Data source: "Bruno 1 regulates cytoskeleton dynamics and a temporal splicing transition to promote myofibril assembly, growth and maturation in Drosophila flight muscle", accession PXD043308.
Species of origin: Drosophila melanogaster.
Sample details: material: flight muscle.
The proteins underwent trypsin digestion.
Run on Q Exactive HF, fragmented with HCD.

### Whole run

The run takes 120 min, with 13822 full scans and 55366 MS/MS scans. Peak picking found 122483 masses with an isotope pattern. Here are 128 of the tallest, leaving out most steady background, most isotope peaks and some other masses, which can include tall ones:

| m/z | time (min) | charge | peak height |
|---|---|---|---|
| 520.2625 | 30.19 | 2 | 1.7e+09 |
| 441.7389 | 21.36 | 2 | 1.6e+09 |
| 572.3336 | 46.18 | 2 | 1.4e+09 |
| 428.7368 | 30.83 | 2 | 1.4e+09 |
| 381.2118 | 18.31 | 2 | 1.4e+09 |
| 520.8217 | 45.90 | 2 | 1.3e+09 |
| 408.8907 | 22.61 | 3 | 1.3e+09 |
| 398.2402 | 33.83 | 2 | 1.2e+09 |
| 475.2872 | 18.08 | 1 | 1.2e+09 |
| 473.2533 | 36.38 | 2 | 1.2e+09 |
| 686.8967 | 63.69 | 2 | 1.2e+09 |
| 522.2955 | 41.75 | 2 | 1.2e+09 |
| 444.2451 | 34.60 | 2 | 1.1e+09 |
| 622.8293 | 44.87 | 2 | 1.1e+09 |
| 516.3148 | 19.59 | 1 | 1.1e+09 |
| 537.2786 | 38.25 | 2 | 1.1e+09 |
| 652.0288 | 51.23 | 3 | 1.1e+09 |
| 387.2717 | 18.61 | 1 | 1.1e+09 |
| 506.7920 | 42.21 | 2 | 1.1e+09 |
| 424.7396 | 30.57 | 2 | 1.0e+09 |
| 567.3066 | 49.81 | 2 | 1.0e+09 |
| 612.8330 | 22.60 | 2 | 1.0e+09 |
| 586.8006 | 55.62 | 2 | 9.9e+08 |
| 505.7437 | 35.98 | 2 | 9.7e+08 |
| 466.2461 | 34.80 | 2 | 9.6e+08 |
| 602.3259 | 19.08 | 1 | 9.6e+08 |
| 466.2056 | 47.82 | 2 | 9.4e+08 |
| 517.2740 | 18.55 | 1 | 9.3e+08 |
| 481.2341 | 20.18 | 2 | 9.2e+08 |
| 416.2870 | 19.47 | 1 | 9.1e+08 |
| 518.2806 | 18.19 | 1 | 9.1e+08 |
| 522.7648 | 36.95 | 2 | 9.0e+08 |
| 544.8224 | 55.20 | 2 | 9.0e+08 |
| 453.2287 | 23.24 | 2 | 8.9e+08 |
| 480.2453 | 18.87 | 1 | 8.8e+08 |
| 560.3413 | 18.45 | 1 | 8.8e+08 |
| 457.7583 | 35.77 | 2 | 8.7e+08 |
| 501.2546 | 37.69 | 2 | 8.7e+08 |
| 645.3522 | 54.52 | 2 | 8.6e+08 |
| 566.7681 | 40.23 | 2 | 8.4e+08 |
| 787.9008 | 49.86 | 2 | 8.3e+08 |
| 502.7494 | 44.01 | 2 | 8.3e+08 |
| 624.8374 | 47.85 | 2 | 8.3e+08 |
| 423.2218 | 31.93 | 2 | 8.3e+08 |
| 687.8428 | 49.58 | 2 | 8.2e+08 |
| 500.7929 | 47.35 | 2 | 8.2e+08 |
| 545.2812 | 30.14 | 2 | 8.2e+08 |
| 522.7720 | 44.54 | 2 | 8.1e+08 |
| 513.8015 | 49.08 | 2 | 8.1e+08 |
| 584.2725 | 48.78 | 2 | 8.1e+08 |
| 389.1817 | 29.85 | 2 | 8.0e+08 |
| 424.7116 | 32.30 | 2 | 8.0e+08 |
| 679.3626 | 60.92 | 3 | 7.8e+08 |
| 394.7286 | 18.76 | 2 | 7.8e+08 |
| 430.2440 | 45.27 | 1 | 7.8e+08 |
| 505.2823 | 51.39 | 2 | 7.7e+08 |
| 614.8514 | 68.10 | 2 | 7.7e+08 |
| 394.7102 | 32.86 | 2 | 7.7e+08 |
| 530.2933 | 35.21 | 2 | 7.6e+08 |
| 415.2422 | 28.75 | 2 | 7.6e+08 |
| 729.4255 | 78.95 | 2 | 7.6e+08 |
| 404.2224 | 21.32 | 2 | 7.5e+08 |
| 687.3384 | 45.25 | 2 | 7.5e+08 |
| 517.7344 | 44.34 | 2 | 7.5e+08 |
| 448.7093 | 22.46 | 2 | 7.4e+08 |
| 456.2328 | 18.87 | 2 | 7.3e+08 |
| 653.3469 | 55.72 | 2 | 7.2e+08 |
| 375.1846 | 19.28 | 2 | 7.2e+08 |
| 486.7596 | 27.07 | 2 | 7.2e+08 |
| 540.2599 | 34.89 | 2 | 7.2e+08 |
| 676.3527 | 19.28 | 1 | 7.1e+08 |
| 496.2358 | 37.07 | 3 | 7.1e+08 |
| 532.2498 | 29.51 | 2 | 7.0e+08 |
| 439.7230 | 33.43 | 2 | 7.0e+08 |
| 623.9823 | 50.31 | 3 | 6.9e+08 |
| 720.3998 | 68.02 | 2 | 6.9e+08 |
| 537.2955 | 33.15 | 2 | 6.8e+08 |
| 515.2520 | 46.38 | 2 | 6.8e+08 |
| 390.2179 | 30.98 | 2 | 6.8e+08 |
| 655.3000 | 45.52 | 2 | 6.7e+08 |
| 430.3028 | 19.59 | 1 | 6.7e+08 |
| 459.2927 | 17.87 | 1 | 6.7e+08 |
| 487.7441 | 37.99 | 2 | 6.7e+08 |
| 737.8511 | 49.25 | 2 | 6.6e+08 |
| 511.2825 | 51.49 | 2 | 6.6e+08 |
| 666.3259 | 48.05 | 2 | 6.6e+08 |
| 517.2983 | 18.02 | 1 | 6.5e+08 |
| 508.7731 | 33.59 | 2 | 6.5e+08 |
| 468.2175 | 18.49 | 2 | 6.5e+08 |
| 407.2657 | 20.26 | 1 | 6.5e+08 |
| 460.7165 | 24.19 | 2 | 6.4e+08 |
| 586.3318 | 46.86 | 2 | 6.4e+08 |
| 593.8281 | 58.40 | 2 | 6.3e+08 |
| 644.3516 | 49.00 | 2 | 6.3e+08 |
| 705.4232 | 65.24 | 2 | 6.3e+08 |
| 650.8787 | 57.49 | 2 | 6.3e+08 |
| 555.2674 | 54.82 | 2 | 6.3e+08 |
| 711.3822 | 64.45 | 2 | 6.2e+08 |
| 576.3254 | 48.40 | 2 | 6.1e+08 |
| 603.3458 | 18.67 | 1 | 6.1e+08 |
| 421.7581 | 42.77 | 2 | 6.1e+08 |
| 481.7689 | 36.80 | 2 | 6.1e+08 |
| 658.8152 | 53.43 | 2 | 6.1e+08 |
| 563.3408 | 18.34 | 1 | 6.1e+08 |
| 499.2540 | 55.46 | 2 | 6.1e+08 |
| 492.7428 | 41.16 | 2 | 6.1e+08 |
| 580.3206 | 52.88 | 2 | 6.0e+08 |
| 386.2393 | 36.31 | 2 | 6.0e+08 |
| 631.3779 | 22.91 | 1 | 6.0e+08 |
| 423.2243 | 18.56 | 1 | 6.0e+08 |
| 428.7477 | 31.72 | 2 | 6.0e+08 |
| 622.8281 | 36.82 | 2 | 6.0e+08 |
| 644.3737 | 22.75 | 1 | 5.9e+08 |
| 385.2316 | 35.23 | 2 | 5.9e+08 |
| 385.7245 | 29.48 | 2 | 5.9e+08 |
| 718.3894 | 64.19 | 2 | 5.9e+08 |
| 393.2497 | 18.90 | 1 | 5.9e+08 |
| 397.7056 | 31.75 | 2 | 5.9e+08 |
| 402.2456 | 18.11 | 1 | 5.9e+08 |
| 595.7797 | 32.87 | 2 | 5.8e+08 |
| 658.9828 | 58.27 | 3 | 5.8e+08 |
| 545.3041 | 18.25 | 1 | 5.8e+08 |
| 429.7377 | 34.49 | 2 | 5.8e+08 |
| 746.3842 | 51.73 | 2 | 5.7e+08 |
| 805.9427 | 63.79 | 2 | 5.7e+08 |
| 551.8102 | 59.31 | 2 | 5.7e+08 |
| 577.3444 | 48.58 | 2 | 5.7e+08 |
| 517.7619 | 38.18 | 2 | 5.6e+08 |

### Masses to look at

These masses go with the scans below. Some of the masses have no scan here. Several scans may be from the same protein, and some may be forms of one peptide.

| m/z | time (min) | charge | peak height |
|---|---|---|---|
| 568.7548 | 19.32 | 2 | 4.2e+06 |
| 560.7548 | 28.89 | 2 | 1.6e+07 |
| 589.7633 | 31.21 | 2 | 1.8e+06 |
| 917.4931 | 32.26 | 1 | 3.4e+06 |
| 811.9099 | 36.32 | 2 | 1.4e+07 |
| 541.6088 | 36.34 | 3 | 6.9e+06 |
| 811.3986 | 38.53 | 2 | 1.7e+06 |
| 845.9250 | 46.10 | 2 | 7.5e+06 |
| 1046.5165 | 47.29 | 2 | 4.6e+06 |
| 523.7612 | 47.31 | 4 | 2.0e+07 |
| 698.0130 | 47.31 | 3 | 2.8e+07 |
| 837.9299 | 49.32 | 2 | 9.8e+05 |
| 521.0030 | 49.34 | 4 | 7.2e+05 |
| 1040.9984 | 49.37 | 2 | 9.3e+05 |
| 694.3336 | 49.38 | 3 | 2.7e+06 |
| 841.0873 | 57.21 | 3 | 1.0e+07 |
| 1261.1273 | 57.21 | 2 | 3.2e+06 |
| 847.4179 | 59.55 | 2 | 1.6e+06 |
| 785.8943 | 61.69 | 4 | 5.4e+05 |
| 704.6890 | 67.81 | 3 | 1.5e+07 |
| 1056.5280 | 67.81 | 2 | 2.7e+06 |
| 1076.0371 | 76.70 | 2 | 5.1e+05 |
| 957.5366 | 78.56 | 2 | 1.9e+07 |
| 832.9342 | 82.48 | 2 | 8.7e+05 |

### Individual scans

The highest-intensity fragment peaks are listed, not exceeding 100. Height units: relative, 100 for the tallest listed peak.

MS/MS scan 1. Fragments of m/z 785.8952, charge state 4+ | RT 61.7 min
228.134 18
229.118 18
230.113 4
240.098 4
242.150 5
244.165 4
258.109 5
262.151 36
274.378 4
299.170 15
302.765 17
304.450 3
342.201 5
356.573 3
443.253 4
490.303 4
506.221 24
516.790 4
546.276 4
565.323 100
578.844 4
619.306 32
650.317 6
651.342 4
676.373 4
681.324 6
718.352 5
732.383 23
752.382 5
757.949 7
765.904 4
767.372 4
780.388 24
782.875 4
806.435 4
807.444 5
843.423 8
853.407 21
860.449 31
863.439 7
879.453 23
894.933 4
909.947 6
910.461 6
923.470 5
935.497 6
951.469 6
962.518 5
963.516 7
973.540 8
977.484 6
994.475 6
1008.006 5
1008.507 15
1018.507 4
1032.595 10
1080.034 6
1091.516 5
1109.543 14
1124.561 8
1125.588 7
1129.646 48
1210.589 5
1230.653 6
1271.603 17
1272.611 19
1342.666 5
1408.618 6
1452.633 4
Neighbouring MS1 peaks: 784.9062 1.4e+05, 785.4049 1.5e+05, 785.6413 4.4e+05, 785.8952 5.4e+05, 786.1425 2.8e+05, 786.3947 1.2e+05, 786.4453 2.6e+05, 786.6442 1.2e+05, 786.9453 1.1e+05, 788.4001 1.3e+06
Likeliest peptide: VIDHTDVVTETQNEQSLEQIQLLEDSR isolated at M+1, probability 0.85
Protein: Titin (sls, Q9I7U4)
Peaks accounted for: y(2) (262.151), y(4) (506.221), b(10)-18(2+) (546.276), y(5) (619.306), b(6) (681.324), b(13)-17(2+) (718.352), y(6) (732.383), b(7) (780.388), b(14)-17(2+) (782.875), y(7)-17 (843.423), y(7) (860.449), b(8) (879.453), y(8) (973.540), b(10)-18 (1091.516), b(10) (1109.543), b(11) (1210.589), y(10) (1230.653)

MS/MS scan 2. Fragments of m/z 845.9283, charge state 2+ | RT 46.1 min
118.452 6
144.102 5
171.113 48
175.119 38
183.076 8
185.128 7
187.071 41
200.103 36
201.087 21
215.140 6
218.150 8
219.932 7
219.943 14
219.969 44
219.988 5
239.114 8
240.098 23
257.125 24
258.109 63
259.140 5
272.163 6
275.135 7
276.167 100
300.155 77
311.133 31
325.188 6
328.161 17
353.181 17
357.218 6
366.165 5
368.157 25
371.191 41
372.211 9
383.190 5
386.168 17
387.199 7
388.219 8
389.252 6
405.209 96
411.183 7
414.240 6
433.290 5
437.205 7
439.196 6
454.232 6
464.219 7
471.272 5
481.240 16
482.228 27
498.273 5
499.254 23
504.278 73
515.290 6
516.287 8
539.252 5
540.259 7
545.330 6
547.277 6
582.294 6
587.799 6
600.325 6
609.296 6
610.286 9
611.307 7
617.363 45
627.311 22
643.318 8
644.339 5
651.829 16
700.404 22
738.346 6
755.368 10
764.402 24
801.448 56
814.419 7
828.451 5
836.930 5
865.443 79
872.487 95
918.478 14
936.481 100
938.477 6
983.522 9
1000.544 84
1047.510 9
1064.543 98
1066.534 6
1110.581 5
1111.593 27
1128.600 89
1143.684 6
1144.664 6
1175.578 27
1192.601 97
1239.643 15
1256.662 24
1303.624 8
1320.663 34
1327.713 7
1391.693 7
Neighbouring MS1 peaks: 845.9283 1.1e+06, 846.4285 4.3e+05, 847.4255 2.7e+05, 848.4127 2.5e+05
Likeliest peptide: LGEAQQQATM[+15.9949]IVETR, probability 0.99
Protein: Titin (sls, Q9I7U4)
Peaks accounted for: b(2) (171.113), y(1) (175.119), internal EA-18 (183.076), internal GE (187.071), internal AQ (200.103), internal EA (201.087), internal GEA-18 (240.098), internal QQ (257.125), internal GEA (258.109), y(2)-17 (259.140), a(3) (272.163), y(2) (276.167), b(3) (300.155), internal AQQ (328.161), b(4)-18 (353.181), b(4) (371.191), internal GEAQ (386.168), y(3)-18 (387.199), y(3) (405.209), b(5)-18 (481.240), b(5)-17 (482.228), b(5) (499.254), y(4) (504.278), y(10)-18(2+) (587.799), b(6)-18 (609.296), b(6)-17 (610.286), y(5) (617.363), b(6) (627.311), y(11)-18(2+) (651.829), y(6)-64 (700.404), b(7)-17 (738.346), b(7) (755.368), y(6) (764.402), y(7)-64 (801.448), p-18(2+) (836.930), y(7) (865.443), y(8)-64 (872.487), y(8)-18 (918.478), y(8) (936.481), y(9)-64 (1000.544), y(9)-17 (1047.510), y(9) (1064.543), y(10)-64 (1128.600), y(10)-17 (1175.578), y(10) (1192.601), y(11)-64 (1256.662), y(11)-17 (1303.624), y(11) (1320.663), y(12) (1391.693)

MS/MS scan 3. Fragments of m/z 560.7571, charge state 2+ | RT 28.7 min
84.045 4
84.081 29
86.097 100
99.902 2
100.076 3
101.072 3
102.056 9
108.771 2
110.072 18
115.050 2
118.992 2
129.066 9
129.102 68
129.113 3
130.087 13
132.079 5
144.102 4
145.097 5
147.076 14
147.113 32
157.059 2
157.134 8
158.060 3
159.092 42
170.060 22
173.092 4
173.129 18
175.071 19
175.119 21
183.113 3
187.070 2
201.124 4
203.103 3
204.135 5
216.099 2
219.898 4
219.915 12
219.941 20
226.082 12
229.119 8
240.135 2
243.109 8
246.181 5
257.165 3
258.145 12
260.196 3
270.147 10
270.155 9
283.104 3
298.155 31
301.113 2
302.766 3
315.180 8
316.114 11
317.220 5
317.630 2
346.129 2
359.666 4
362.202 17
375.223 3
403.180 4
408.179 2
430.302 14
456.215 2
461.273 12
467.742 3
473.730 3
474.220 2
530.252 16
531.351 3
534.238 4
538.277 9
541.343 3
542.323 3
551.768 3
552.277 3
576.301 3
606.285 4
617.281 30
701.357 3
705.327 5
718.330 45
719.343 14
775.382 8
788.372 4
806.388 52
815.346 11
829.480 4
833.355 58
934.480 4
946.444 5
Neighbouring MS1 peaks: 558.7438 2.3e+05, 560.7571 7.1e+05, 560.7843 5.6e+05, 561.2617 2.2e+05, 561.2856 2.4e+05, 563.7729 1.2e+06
Likeliest peptide: SSIDTSSMHR, probability 0.99
Protein: Titin (sls, Q9I7U4)
Peaks accounted for: imm L/I (86.097), imm H (110.072), imm R (129.113), a(2) (147.076), b(2)-18 (157.059), b(2) (175.071), y(1) (175.119), b(3)-18 (270.147), y(6)(2+) (359.666), b(4) (403.180), y(7)-18(2+) (408.179), y(8)(2+) (473.730), y(4) (530.252), y(5) (617.281), y(6) (718.330), y(7)-18 (815.346), y(7) (833.355), y(8) (946.444)
Another precursor seems to contribute: WKTEDVSQK, 2+, precursor 560.79. Ions: y(1) (147.113), b(2) (315.180), y(3) (362.202), y(4) (461.273), y(5) (576.301), y(7) (806.388), y(8) (934.480)

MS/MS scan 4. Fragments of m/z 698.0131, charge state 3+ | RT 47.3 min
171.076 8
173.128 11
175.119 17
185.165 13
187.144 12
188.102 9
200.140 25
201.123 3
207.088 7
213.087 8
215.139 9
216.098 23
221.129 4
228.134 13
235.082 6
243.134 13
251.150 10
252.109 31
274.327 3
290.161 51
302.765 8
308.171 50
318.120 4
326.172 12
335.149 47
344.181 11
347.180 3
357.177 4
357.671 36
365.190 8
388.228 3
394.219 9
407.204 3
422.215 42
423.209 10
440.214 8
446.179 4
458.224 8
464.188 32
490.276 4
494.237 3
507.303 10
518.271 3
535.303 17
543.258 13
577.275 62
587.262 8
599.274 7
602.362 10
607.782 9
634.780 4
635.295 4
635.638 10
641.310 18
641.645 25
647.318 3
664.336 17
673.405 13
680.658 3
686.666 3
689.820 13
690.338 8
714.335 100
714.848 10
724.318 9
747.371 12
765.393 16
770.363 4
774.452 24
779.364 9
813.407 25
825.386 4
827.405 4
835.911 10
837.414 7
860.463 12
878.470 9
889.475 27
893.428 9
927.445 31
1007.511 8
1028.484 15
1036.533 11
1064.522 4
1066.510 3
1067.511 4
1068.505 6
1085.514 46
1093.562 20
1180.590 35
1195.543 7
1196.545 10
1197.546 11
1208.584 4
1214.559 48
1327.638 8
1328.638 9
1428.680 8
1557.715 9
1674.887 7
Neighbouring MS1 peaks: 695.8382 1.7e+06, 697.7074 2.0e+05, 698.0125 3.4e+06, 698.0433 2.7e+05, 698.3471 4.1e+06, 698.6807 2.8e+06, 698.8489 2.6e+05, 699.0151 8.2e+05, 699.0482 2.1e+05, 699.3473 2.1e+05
Likeliest peptide: GLHNIETIEGTNVHLEC[+57.0215]R, probability 0.99
Protein: Titin (sls, Q9I7U4)
Peaks accounted for: y(1) (175.119), internal TI-28 (187.144), internal NI-28 (200.140), internal TI (215.139), internal NI (228.134), internal IE (243.134), internal LH (251.150), internal HN (252.109), b(3)-18 (290.161), b(3) (308.171), y(2)-17 (318.120), internal IET-18 (326.172), y(2) (335.149), internal IET (344.181), internal NIE (357.177), y(5)(2+) (357.671), internal LHN (365.190), a(4) (394.219), y(6)(2+) (407.204), b(4) (422.215), y(3)-18 (446.179), internal NIET (458.224), y(3) (464.188), internal HNIE (494.237), a(5) (507.303), b(5)-17 (518.271), b(5) (535.303), y(9)(2+) (543.258), y(4) (577.275), y(10)-17(2+) (599.274), y(10)(2+) (607.782), y(16)(3+) (641.310), y(16)(3+) iso1 (641.645), b(6)-17 (647.318), b(6) (664.336), y(5) (714.335), y(12)(2+) (714.848), b(7)-18 (747.371), b(7) (765.393), y(13)-18(2+) (770.363), y(13)(2+) (779.364), y(6) (813.407), y(14)-17(2+) (827.405), y(14)(2+) (835.911), b(8)-18 (860.463), b(8) (878.470), y(7) (927.445), b(9) (1007.511), y(8) (1028.484), b(10) (1064.522), y(9)-18 (1067.511), y(9) (1085.514), y(10)-18 (1196.545), y(10)-18 iso1 (1197.546), y(10) (1214.559), y(11) (1327.638), y(11) iso1 (1328.638), y(12) (1428.680), y(13) (1557.715)
Another precursor seems to contribute: NTSGFDTATINVR, 2+, precursor 698.35. Ions: b(2) (216.098), y(3) (388.228), y(5) (602.362), y(8) (889.475), y(9) (1036.533), y(10) (1093.562), y(11) (1180.590)

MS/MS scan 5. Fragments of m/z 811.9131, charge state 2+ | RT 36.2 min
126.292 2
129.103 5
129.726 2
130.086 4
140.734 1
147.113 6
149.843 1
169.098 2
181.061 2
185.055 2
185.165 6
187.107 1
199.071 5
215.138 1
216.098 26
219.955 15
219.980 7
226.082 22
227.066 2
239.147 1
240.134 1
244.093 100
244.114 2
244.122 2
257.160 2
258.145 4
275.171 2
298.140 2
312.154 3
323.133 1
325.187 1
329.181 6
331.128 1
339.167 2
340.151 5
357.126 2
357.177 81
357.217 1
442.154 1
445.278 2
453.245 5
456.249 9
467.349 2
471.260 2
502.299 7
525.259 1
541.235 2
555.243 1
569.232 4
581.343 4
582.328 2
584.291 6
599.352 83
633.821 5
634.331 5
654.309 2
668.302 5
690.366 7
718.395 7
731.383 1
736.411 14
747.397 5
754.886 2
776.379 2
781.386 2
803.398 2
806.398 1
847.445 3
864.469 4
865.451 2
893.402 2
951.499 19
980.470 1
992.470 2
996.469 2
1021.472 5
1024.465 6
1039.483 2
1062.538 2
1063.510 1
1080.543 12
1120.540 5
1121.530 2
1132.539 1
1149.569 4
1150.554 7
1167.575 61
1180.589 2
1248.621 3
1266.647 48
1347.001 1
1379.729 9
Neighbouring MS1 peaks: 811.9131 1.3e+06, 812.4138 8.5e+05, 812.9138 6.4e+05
Likeliest peptide: NEIVSESQHPGGLQK, probability 0.99
Protein: Titin (sls, Q9I7U4)
Peaks accounted for: y(1)-18 (129.103), y(1)-17 (130.086), y(1) (147.113), internal VS-18 (169.098), internal VS (187.107), a(2) (216.098), b(2)-18 (226.082), b(2)-17 (227.066), b(2) (244.093), y(2)-18 (257.160), y(2)-17 (258.145), y(2) (275.171), internal PGGL (325.187), a(3) (329.181), b(3)-18 (339.167), b(3)-17 (340.151), b(3) (357.177), y(4) (445.278), internal PGGLQ (453.245), b(4) (456.249), y(5) (502.299), y(6)-17 (582.328), y(11)(2+) (584.291), y(6) (599.352), y(12)(2+) (633.821), b(6)-18 (654.309), y(13)(2+) (690.366), y(7) (736.411), y(14)(2+) (754.886), p-17(2+) (803.398), y(8)-17 (847.445), y(8) (864.469), y(9) (951.499), a(9) (996.469), b(9) (1024.465), y(10)-18 (1062.538), y(10)-17 (1063.510), y(10) (1080.543), b(10) (1121.530), y(11)-18 (1149.569), y(11)-17 (1150.554), y(11) (1167.575), y(12) (1266.647), y(13) (1379.729)

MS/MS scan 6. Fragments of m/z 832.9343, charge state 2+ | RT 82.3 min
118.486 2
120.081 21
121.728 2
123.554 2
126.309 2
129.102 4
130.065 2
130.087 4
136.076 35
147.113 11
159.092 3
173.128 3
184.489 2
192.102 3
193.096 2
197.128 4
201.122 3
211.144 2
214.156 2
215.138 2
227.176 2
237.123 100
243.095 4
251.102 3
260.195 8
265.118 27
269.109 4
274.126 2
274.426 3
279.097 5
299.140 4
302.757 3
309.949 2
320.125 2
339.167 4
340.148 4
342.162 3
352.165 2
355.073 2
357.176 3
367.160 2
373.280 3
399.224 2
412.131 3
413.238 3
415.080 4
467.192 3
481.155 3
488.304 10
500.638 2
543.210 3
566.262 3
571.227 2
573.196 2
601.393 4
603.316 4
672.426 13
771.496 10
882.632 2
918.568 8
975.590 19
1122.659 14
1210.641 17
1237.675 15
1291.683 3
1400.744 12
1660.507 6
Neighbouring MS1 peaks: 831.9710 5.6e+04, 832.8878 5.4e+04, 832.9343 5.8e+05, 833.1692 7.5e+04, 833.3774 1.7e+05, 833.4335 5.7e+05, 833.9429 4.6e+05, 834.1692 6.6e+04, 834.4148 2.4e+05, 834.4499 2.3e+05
Likeliest peptide: TYYDFGFVALDIIK, probability 0.99
Protein: Titin (sls, Q9I7U4)
Peaks accounted for: imm F (120.081), y(1)-18 (129.102), y(1)-17 (130.087), imm Y (136.076), y(1) (147.113), internal II (227.176), a(2) (237.123), internal YD-28 (251.102), y(2) (260.195), b(2) (265.118), internal YD (279.097), internal DFG (320.125), internal FGF (352.165), y(3) (373.280), internal VALD (399.224), internal ALDI (413.238), internal DFGF (467.192), y(4) (488.304), b(4) (543.210), y(5) (601.393), y(6) (672.426), y(7) (771.496), y(8) (918.568), y(9) (975.590), y(10) (1122.659), y(11) (1237.675), y(12) (1400.744)

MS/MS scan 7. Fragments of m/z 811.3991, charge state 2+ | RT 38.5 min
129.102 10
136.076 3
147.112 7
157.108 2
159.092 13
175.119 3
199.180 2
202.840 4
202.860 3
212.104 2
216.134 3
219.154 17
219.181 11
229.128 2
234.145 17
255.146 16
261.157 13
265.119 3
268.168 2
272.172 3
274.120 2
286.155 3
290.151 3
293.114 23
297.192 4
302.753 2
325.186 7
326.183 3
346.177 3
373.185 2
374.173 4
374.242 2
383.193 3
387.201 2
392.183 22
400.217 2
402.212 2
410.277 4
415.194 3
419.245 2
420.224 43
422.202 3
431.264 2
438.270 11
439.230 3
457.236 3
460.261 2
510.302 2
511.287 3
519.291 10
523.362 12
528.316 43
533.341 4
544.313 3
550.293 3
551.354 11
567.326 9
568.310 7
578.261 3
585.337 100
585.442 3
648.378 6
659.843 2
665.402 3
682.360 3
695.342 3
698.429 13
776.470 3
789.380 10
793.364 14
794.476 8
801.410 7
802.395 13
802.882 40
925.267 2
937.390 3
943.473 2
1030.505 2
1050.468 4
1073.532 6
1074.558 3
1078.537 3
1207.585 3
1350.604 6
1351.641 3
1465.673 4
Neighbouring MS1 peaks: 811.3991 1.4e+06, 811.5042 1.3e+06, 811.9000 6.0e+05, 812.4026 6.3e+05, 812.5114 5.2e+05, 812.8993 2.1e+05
Likeliest peptide: REEEETYITQAPR, probability 0.99
Protein: Titin (sls, Q9I7U4)
Peaks accounted for: imm Y (136.076), y(1)-18 (157.108), y(1) (175.119), y(2)-17 (255.146), y(2) (272.172), b(2) (286.155), y(3)-17 (326.183), a(3) (387.201), b(3) (415.194), p-18(2+) (802.395), p-17(2+) (802.882), b(7) (937.390), b(8) (1050.468), y(9) (1078.537), y(10) (1207.585), b(11) (1350.604), y(12) (1465.673)

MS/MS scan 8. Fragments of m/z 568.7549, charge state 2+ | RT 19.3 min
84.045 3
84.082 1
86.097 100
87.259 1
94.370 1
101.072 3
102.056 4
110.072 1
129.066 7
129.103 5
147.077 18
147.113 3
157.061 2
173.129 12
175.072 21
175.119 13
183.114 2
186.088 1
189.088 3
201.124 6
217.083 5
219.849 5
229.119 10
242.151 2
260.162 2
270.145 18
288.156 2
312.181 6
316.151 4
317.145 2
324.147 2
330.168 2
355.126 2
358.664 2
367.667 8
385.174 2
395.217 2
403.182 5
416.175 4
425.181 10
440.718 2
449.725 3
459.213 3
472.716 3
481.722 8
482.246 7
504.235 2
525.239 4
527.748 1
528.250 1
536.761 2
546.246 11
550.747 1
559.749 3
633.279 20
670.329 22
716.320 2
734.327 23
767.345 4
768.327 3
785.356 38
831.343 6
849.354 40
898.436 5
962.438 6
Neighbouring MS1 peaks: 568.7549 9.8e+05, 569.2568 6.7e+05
Compared with scan 3, this peptide measures about 16.00 Da heavier. Shared peaks include scan 3's b(2), b(4) and y(1). Moved by the same mass, divided by the ion's charge: scan 3's y(4) to 546.246, y(5) to 633.279, y(6) to 734.327, y(6)(2+) to 367.667, y(7) to 849.354.
Likeliest peptide: SSIDTSSM[+15.9949]HR, probability 0.99
Protein: Titin (sls, Q9I7U4)
Peaks accounted for: imm L/I (86.097), imm H (110.072), a(2) (147.077), b(2)-18 (157.061), internal SI-28 (173.129), b(2) (175.072), y(1) (175.119), internal SI-18 (183.114), internal TS (189.088), internal SI (201.124), internal DT (217.083), internal ID (229.119), a(3) (260.162), b(3)-18 (270.145), b(3) (288.156), y(2) (312.181), internal SID (316.151), y(5)(2+) (317.145), internal IDT (330.168), y(6)-18(2+) (358.664), y(6)(2+) (367.667), b(4)-18 (385.174), y(3)-64 (395.217), b(4) (403.182), y(7)-18(2+) (416.175), y(7)(2+) (425.181), y(8)-64(2+) (449.725), y(3) (459.213), y(8)-18(2+) (472.716), y(8)(2+) (481.722), y(4)-64 (482.246), b(5) (504.235), y(9)(2+) (525.239), y(4) (546.246), p-18(2+) (559.749), y(5) (633.279), y(6)-64 (670.329), y(6)-18 (716.320), y(6) (734.327), y(7)-64 (785.356), y(7)-18 (831.343), y(7) (849.354), y(8)-64 (898.436), y(8) (962.438)

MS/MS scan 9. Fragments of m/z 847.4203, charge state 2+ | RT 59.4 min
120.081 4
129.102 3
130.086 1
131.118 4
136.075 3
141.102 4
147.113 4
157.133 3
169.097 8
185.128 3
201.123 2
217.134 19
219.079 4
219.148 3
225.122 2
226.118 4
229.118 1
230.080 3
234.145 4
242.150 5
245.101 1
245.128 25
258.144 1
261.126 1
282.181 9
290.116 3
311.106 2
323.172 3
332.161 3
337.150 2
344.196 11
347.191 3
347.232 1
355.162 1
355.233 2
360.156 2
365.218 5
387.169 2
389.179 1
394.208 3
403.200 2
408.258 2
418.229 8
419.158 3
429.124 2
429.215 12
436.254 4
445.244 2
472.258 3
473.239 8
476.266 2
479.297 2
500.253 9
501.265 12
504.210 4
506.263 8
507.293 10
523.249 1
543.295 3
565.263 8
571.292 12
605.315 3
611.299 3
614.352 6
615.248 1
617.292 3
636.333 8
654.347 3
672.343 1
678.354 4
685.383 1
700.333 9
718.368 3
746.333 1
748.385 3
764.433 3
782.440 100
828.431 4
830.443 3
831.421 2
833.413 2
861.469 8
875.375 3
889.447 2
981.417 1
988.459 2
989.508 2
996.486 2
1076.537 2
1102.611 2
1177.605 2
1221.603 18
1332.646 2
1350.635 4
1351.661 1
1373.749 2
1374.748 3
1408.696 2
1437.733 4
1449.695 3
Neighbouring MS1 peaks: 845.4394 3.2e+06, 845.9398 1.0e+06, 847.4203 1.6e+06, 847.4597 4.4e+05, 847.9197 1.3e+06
Likeliest peptide: PFVEPQYDIEEISK, probability 0.99
Protein: Titin (sls, Q9I7U4)
Peaks accounted for: imm F (120.081), y(1)-18 (129.102), y(1)-17 (130.086), imm Y (136.075), y(1) (147.113), a(2) (217.134), y(2) (234.145), b(2) (245.128), internal EPQ-18 (337.150), b(3) (344.196), y(3) (347.232), internal EPQ (355.162), internal PQY (389.179), a(4) (445.244), b(4) (473.239), y(4) (476.266), internal PQYD (504.210), y(5) (605.315), y(10)(2+) (611.299), internal PQYDI (617.292), internal PQYDIE (746.333), y(7) (833.413), y(8) (996.486), y(10) (1221.603), y(11)-18 (1332.646), y(11) (1350.635), y(12) (1449.695)

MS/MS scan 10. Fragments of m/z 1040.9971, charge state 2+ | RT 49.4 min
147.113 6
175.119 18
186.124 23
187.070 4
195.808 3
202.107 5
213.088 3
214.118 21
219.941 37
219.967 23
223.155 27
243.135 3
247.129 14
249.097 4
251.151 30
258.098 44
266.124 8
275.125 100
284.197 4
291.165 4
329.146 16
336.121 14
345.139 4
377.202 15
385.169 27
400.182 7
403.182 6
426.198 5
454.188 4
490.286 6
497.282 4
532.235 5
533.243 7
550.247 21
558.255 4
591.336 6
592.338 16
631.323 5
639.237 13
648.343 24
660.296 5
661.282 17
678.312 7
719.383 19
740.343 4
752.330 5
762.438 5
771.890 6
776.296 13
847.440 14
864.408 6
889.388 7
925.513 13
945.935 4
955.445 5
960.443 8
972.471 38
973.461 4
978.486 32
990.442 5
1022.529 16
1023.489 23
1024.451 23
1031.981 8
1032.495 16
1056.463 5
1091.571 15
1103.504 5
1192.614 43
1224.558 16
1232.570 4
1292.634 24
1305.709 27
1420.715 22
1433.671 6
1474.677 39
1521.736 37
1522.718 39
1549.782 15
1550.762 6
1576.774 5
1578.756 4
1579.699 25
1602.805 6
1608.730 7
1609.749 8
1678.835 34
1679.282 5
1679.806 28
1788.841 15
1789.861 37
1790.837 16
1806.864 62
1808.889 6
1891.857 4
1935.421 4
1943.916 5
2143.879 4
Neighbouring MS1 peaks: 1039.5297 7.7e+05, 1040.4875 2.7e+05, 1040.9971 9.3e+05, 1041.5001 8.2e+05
Likeliest peptide: HHQEEDITIMQAPQFTR, probability 0.99
Protein: Titin (sls, Q9I7U4)
Peaks accounted for: y(1) (175.119), a(2) (247.129), internal HQ (266.124), b(2) (275.125), b(3)-18 (385.169), b(3) (403.182), b(4) (532.235), y(5)-17 (631.323), y(5) (648.343), y(6) (719.383), b(6) (776.296), y(7) (847.440), b(7) (889.388), y(16)(2+) (972.471), y(8) (978.486), b(8) (990.442), p-18(2+) (1031.981), p-17(2+) (1032.495), y(9) (1091.571), b(9) (1103.504), y(10) (1192.614), y(11) (1305.709), y(12) (1420.715), b(12) (1433.671), y(13) (1549.782), y(14) (1678.835), y(15)-18 (1788.841), y(15)-17 (1789.861), y(15) (1806.864), y(16) (1943.916)

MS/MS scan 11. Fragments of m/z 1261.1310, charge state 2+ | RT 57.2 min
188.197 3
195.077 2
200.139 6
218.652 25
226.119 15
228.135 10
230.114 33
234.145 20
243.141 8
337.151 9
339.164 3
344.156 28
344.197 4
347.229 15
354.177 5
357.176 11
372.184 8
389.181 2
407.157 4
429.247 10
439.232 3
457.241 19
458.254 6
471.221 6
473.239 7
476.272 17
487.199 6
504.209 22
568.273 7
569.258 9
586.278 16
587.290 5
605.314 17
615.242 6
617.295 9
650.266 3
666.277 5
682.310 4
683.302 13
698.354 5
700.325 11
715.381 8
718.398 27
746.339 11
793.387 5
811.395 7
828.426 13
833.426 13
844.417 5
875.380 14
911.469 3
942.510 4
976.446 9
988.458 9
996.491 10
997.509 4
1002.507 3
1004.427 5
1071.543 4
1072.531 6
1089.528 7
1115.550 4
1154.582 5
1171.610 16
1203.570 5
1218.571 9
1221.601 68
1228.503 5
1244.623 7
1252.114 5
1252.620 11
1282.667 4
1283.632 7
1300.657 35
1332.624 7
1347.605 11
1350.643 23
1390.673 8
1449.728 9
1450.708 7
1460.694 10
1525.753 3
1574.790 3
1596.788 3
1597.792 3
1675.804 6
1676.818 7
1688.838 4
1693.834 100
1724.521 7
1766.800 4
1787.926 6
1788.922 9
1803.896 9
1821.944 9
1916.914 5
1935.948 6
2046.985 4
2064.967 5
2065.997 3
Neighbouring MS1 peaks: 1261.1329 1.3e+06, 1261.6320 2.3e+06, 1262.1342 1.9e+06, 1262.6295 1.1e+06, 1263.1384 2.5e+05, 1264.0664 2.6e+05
Against scan 9, the neutral mass is about 827.42 Da heavier. Recurring here: scan 9's y(2), y(3), y(4), y(5), y(7), y(8), y(10) and y(11). Moved by the same mass: scan 9's b(3) to 1171.610 (b(10) here), b(4) to 1300.657 (b(11) here).
Likeliest peptide: TQNLENKPFVEPQYDIEEISK, probability 0.99
Protein: Titin (sls, Q9I7U4)
Peaks accounted for: internal NL-28 (200.139), internal PQ (226.119), internal NL (228.135), b(2) (230.114), y(2) (234.145), internal NLE-18 (339.164), b(3) (344.156), internal PFV (344.197), y(3) (347.229), internal NLE (357.176), internal PQY (389.181), internal QYD (407.157), a(4) (429.247), b(4)-18 (439.232), b(4) (457.241), internal NLEN (471.221), internal PFVE (473.239), y(4) (476.272), internal PQYD (504.209), b(5)-18 (568.273), b(5)-17 (569.258), b(5) (586.278), y(5) (605.314), internal PQYDI (617.295), b(6)-18 (682.310), b(6)-17 (683.302), internal PFVEPQ (698.354), b(6) (700.325), y(6) (718.398), internal PQYDIE (746.339), b(7)-17 (811.395), b(7) (828.426), y(7) (833.426), y(15)(2+) (911.469), y(8) (996.491), b(10)-17 (1154.582), b(10) (1171.610), y(10) (1221.601), p-18(2+) (1252.114), p-17(2+) (1252.620), b(11)-17 (1283.632), b(11) (1300.657), y(11)-18 (1332.624), y(11) (1350.643), y(12) (1449.728), b(13) (1525.753), y(13) (1596.788), y(13) iso1 (1597.792), y(14)-17 (1676.818), b(14) (1688.838), y(14) (1693.834), y(15) (1821.944), y(17)-18 (2046.985)

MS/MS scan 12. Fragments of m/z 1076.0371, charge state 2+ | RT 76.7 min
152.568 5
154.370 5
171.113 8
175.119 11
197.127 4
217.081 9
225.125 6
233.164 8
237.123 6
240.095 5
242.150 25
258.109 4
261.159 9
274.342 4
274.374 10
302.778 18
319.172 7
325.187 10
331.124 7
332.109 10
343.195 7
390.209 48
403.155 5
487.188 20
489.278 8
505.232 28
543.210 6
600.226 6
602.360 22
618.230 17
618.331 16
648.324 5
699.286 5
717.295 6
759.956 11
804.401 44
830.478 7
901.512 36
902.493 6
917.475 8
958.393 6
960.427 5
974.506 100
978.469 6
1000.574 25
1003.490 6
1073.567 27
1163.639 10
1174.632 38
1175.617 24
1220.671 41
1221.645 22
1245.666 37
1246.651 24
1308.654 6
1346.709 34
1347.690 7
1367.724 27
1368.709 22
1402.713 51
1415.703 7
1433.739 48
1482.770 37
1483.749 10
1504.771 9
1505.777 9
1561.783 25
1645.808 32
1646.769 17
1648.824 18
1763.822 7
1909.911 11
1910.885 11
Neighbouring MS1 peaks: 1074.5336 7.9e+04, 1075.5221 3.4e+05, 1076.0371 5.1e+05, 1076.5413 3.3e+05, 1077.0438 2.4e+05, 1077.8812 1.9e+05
Likeliest peptide: IQTYYDFGYVALDISQVR, probability 0.99
Protein: Titin (sls, Q9I7U4)
Peaks accounted for: y(1) (175.119), b(2)-17 (225.125), b(2) (242.150), b(3)-18 (325.187), b(3) (343.195), y(4) (489.278), internal TYYD (543.210), y(5) (602.360), y(7) (830.478), y(8) (901.512), y(9) (1000.574), y(10) (1163.639), y(11) (1220.671), y(12) (1367.724), y(13) (1482.770), y(14) (1645.808), y(16) (1909.911)
Another precursor seems to contribute: VASEDSGASTATVGLWIDAGSR, 2+, precursor 1075.52. Ions: b(2) (171.113), y(3) (319.172), y(4) (390.209), y(5) (505.232), y(7) (804.401), y(8) (917.475), y(9) (974.506), y(10) (1073.567), y(13) (1346.709), y(14) (1433.739), y(15) (1504.771), y(17) (1648.824)

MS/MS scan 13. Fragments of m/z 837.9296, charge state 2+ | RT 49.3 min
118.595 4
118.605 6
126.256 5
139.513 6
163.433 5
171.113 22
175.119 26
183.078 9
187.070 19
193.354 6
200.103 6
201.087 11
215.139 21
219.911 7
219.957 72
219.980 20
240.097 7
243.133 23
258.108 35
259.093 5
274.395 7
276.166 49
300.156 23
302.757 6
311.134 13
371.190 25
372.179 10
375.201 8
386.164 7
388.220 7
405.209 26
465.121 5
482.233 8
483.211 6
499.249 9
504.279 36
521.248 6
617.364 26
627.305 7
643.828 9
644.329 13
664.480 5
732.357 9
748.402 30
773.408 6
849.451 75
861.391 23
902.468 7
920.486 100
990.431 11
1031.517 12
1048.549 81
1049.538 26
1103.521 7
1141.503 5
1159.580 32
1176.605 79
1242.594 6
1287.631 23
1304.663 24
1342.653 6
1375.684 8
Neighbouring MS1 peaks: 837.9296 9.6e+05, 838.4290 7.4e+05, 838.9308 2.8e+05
Relative to scan 2, the neutral mass is about 16.00 Da lighter. Shared peaks include scan 2's b(4), b(5), b(6), y(1), y(2), y(3), y(4) and y(5). Shifted by that mass: scan 2's y(6) to 748.402, y(7) to 849.451, y(8) to 920.486, y(9) to 1048.549, y(10) to 1176.605.
Likeliest peptide: LGEAQQQATMIVETR, probability 0.99
Protein: Titin (sls, Q9I7U4)
Peaks accounted for: b(2) (171.113), y(1) (175.119), internal EA-18 (183.078), internal GE (187.070), internal AQ (200.103), internal EA (201.087), internal GEA-18 (240.097), internal GEA (258.108), y(2) (276.166), b(3) (300.156), b(4) (371.190), internal GEAQ (386.164), y(3) (405.209), b(5) (499.249), y(4) (504.279), y(5) (617.364), b(6) (627.305), y(11)-18(2+) (643.828), y(11)-17(2+) (644.329), y(6) (748.402), y(7) (849.451), y(8)-18 (902.468), y(8) (920.486), y(9)-17 (1031.517), y(9) (1048.549), y(10)-17 (1159.580), y(10) (1176.605), y(11)-17 (1287.631), y(11) (1304.663)

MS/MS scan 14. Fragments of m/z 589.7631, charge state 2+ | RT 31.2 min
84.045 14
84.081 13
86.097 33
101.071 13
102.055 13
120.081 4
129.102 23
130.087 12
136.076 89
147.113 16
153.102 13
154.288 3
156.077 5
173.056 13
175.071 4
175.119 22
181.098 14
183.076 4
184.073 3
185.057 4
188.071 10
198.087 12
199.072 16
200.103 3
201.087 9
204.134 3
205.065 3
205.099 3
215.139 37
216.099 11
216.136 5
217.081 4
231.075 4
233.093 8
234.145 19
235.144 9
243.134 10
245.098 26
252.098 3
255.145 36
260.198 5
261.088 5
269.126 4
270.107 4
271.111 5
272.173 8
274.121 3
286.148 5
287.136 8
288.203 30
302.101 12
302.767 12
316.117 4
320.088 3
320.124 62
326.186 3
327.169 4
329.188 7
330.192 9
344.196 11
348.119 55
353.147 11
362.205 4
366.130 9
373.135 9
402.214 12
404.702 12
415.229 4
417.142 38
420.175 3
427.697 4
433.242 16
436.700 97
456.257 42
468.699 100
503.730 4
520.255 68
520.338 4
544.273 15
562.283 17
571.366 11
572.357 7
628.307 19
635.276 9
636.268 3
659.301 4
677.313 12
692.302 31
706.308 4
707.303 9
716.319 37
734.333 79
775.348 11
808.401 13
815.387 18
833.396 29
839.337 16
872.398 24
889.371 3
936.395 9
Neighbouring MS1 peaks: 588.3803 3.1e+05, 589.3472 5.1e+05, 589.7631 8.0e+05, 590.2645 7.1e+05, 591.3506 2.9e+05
Likeliest peptide: LEPM[+15.9949]GDPTM[+15.9949]R, probability 0.99
Protein: Titin (sls, Q9I7U4)
Peaks accounted for: imm E-18 (84.045), imm L/I (86.097), imm E (102.055), y(1) (175.119), a(2) (215.139), b(2) (243.134), internal GDP (270.107), internal PM[+15.9949]GD (417.142), y(7)(2+) (420.175), y(8)-64(2+) (436.700), y(4)-64 (456.257), y(8)(2+) (468.699), y(4) (520.255), y(6)-64 (628.307), y(5) (635.276), y(6) (692.302), y(7) (839.337), y(8)-64 (872.398), y(8) (936.395)

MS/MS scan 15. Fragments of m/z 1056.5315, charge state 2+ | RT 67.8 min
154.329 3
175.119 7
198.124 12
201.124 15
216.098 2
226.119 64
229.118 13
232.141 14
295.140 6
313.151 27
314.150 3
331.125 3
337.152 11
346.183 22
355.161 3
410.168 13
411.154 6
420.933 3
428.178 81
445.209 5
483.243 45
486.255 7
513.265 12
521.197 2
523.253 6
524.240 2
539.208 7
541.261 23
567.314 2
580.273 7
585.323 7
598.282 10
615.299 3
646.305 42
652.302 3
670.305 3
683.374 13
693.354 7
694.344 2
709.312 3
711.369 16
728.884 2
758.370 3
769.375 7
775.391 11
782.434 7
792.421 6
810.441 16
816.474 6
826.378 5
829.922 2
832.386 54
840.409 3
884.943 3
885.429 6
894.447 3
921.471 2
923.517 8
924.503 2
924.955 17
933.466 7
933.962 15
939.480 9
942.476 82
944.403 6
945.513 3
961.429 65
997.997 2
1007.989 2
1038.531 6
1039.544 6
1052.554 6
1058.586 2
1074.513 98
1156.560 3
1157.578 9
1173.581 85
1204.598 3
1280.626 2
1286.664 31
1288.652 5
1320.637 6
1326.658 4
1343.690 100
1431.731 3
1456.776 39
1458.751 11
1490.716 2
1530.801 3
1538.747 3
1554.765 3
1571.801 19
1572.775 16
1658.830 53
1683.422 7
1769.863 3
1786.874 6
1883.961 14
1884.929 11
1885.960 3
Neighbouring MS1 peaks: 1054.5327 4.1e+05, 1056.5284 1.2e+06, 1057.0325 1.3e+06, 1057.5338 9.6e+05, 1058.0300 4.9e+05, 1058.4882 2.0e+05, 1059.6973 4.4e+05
Likeliest peptide: VEPQSDLGLVIEWYHNGR, probability 0.99
Protein: Titin (sls, Q9I7U4)
Peaks accounted for: y(1) (175.119), internal PQ-28 (198.124), a(2) (201.124), internal QS (216.098), internal PQ (226.119), b(2) (229.118), y(2) (232.141), internal PQS-18 (295.140), internal PQS (313.151), internal QSD (331.125), internal EPQ-18 (337.152), y(3) (346.183), internal EPQ (355.161), internal PQSD (428.178), y(4) (483.243), a(5) (513.265), b(5)-18 (523.253), b(5)-17 (524.240), b(5) (541.261), internal PQSDLG (598.282), y(5) (646.305), y(12)(2+) (728.884), b(7) (769.375), y(14)(2+) (829.922), y(6) (832.386), y(15)-18(2+) (884.943), y(15)-17(2+) (885.429), b(9)-18 (921.471), y(16)-18(2+) (933.466), y(16)-17(2+) (933.962), b(9) (939.480), y(16)(2+) (942.476), y(7)-17 (944.403), y(7) (961.429), y(17)-18(2+) (997.997), y(8) (1074.513), y(9)-17 (1156.560), y(9) (1173.581), y(10) (1286.664), y(11)-17 (1326.658), y(11) (1343.690), y(12) (1456.776), y(13)-17 (1554.765), y(13) (1571.801), y(14) (1658.830), y(15)-17 (1769.863), y(15) (1786.874), y(16) (1883.961)

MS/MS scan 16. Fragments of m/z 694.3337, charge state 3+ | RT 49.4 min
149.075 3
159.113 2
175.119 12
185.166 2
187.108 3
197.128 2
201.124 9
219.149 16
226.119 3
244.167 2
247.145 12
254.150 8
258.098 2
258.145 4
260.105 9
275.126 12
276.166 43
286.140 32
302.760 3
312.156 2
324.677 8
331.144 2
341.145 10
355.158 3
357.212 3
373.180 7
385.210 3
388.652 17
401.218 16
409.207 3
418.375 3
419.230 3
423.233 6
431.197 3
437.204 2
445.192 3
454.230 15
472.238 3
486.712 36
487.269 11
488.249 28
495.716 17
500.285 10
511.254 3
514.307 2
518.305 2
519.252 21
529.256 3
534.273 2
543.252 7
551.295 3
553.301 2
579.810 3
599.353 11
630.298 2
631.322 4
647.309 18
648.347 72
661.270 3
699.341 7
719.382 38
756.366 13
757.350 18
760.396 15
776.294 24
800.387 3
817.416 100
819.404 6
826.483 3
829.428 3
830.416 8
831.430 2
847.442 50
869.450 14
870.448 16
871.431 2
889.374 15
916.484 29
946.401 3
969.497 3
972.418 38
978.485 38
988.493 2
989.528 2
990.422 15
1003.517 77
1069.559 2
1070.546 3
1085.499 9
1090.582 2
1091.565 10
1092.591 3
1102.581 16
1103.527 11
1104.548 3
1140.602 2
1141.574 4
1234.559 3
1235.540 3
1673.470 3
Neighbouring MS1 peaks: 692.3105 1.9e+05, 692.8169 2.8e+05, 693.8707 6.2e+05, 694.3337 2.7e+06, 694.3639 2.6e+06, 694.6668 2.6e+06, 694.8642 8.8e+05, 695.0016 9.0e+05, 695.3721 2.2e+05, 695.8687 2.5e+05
Same neutral mass as scan 10, in a different charge state and at about the same time. The peaks in common include scan 10's b(8), b(9), y(1), y(5), y(6), y(7), y(8) and y(9).
Likeliest peptide: HHQEEDITIMQAPQFTR, probability 0.99
Protein: Titin (sls, Q9I7U4)
Peaks accounted for: y(1) (175.119), internal PQ (226.119), internal MQ (260.105), b(2) (275.126), y(2) (276.166), y(5)(2+) (324.677), b(5)(2+) (331.144), b(6)(2+) (388.652), y(3) (423.233), b(7)(2+) (445.192), b(8)-18(2+) (486.712), b(8)(2+) (495.716), y(4)-17 (534.273), b(9)-18(2+) (543.252), y(4) (551.295), y(5)-17 (631.322), y(5) (648.347), b(5) (661.270), y(6) (719.382), b(13)-17(2+) (757.350), b(6) (776.294), y(7)-18 (829.428), y(7)-17 (830.416), y(7) (847.442), b(7) (889.374), b(8)-18 (972.418), y(8) (978.485), b(8) (990.422), b(9)-18 (1085.499), y(9) (1091.565), b(9) (1103.527), b(10) (1234.559)
Another precursor seems to contribute: GDIVSVGLQGGETR, 2+, precursor 694.36. Ions: b(3) (286.140), b(4) (385.210), b(5) (472.238), y(5) (519.252), y(6) (647.309), y(7) (760.396), y(8) (817.416), y(9) (916.484), y(10) (1003.517), y(11) (1102.581)

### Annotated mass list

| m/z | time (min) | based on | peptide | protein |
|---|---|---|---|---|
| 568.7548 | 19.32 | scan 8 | SSIDTSSM[+15.9949]HR | sls |
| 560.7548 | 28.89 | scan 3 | SSIDTSSMHR | sls |
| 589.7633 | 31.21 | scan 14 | LEPM[+15.9949]GDPTM[+15.9949]R | sls |
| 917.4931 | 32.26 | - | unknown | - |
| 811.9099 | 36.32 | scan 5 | NEIVSESQHPGGLQK | sls |
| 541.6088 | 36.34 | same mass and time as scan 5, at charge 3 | NEIVSESQHPGGLQK | sls |
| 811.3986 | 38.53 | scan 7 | REEEETYITQAPR | sls |
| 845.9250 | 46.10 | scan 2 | LGEAQQQATM[+15.9949]IVETR | sls |
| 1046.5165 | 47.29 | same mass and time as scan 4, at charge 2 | GLHNIETIEGTNVHLEC[+57.0215]R | sls |
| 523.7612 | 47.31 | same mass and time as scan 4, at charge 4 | GLHNIETIEGTNVHLEC[+57.0215]R | sls |
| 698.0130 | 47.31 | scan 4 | GLHNIETIEGTNVHLEC[+57.0215]R | sls |
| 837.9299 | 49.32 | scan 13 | LGEAQQQATMIVETR | sls |
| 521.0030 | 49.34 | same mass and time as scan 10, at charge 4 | HHQEEDITIMQAPQFTR | sls |
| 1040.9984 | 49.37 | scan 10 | HHQEEDITIMQAPQFTR | sls |
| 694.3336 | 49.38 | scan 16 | HHQEEDITIMQAPQFTR | sls |
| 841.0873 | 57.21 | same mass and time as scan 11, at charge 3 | TQNLENKPFVEPQYDIEEISK | sls |
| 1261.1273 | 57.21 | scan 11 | TQNLENKPFVEPQYDIEEISK | sls |
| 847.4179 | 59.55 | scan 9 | PFVEPQYDIEEISK | sls |
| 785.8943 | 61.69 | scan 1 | VIDHTDVVTETQNEQSLEQIQLLEDSR isolated at M+1 | sls |
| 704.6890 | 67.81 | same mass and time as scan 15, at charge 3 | VEPQSDLGLVIEWYHNGR | sls |
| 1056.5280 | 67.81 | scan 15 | VEPQSDLGLVIEWYHNGR | sls |
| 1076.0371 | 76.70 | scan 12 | IQTYYDFGYVALDISQVR | sls |
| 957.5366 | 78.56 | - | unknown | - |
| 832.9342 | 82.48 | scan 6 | TYYDFGFVALDIIK | sls |

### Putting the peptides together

- Scans 1, 2, 3, 4, 5, 6, 7, 8, 9, 10, 11, 12, 13, 14, 15 and 16: 13 peptides of Titin (sls, Q9I7U4). These scans cover residues 986-1000, 1013-1025, 1048-1065, 1073-1090, 1105-1129, 1135-1155, 1182-1191, 1209-1222, 1250-1276 and 1279-1313 of its 18141 residues.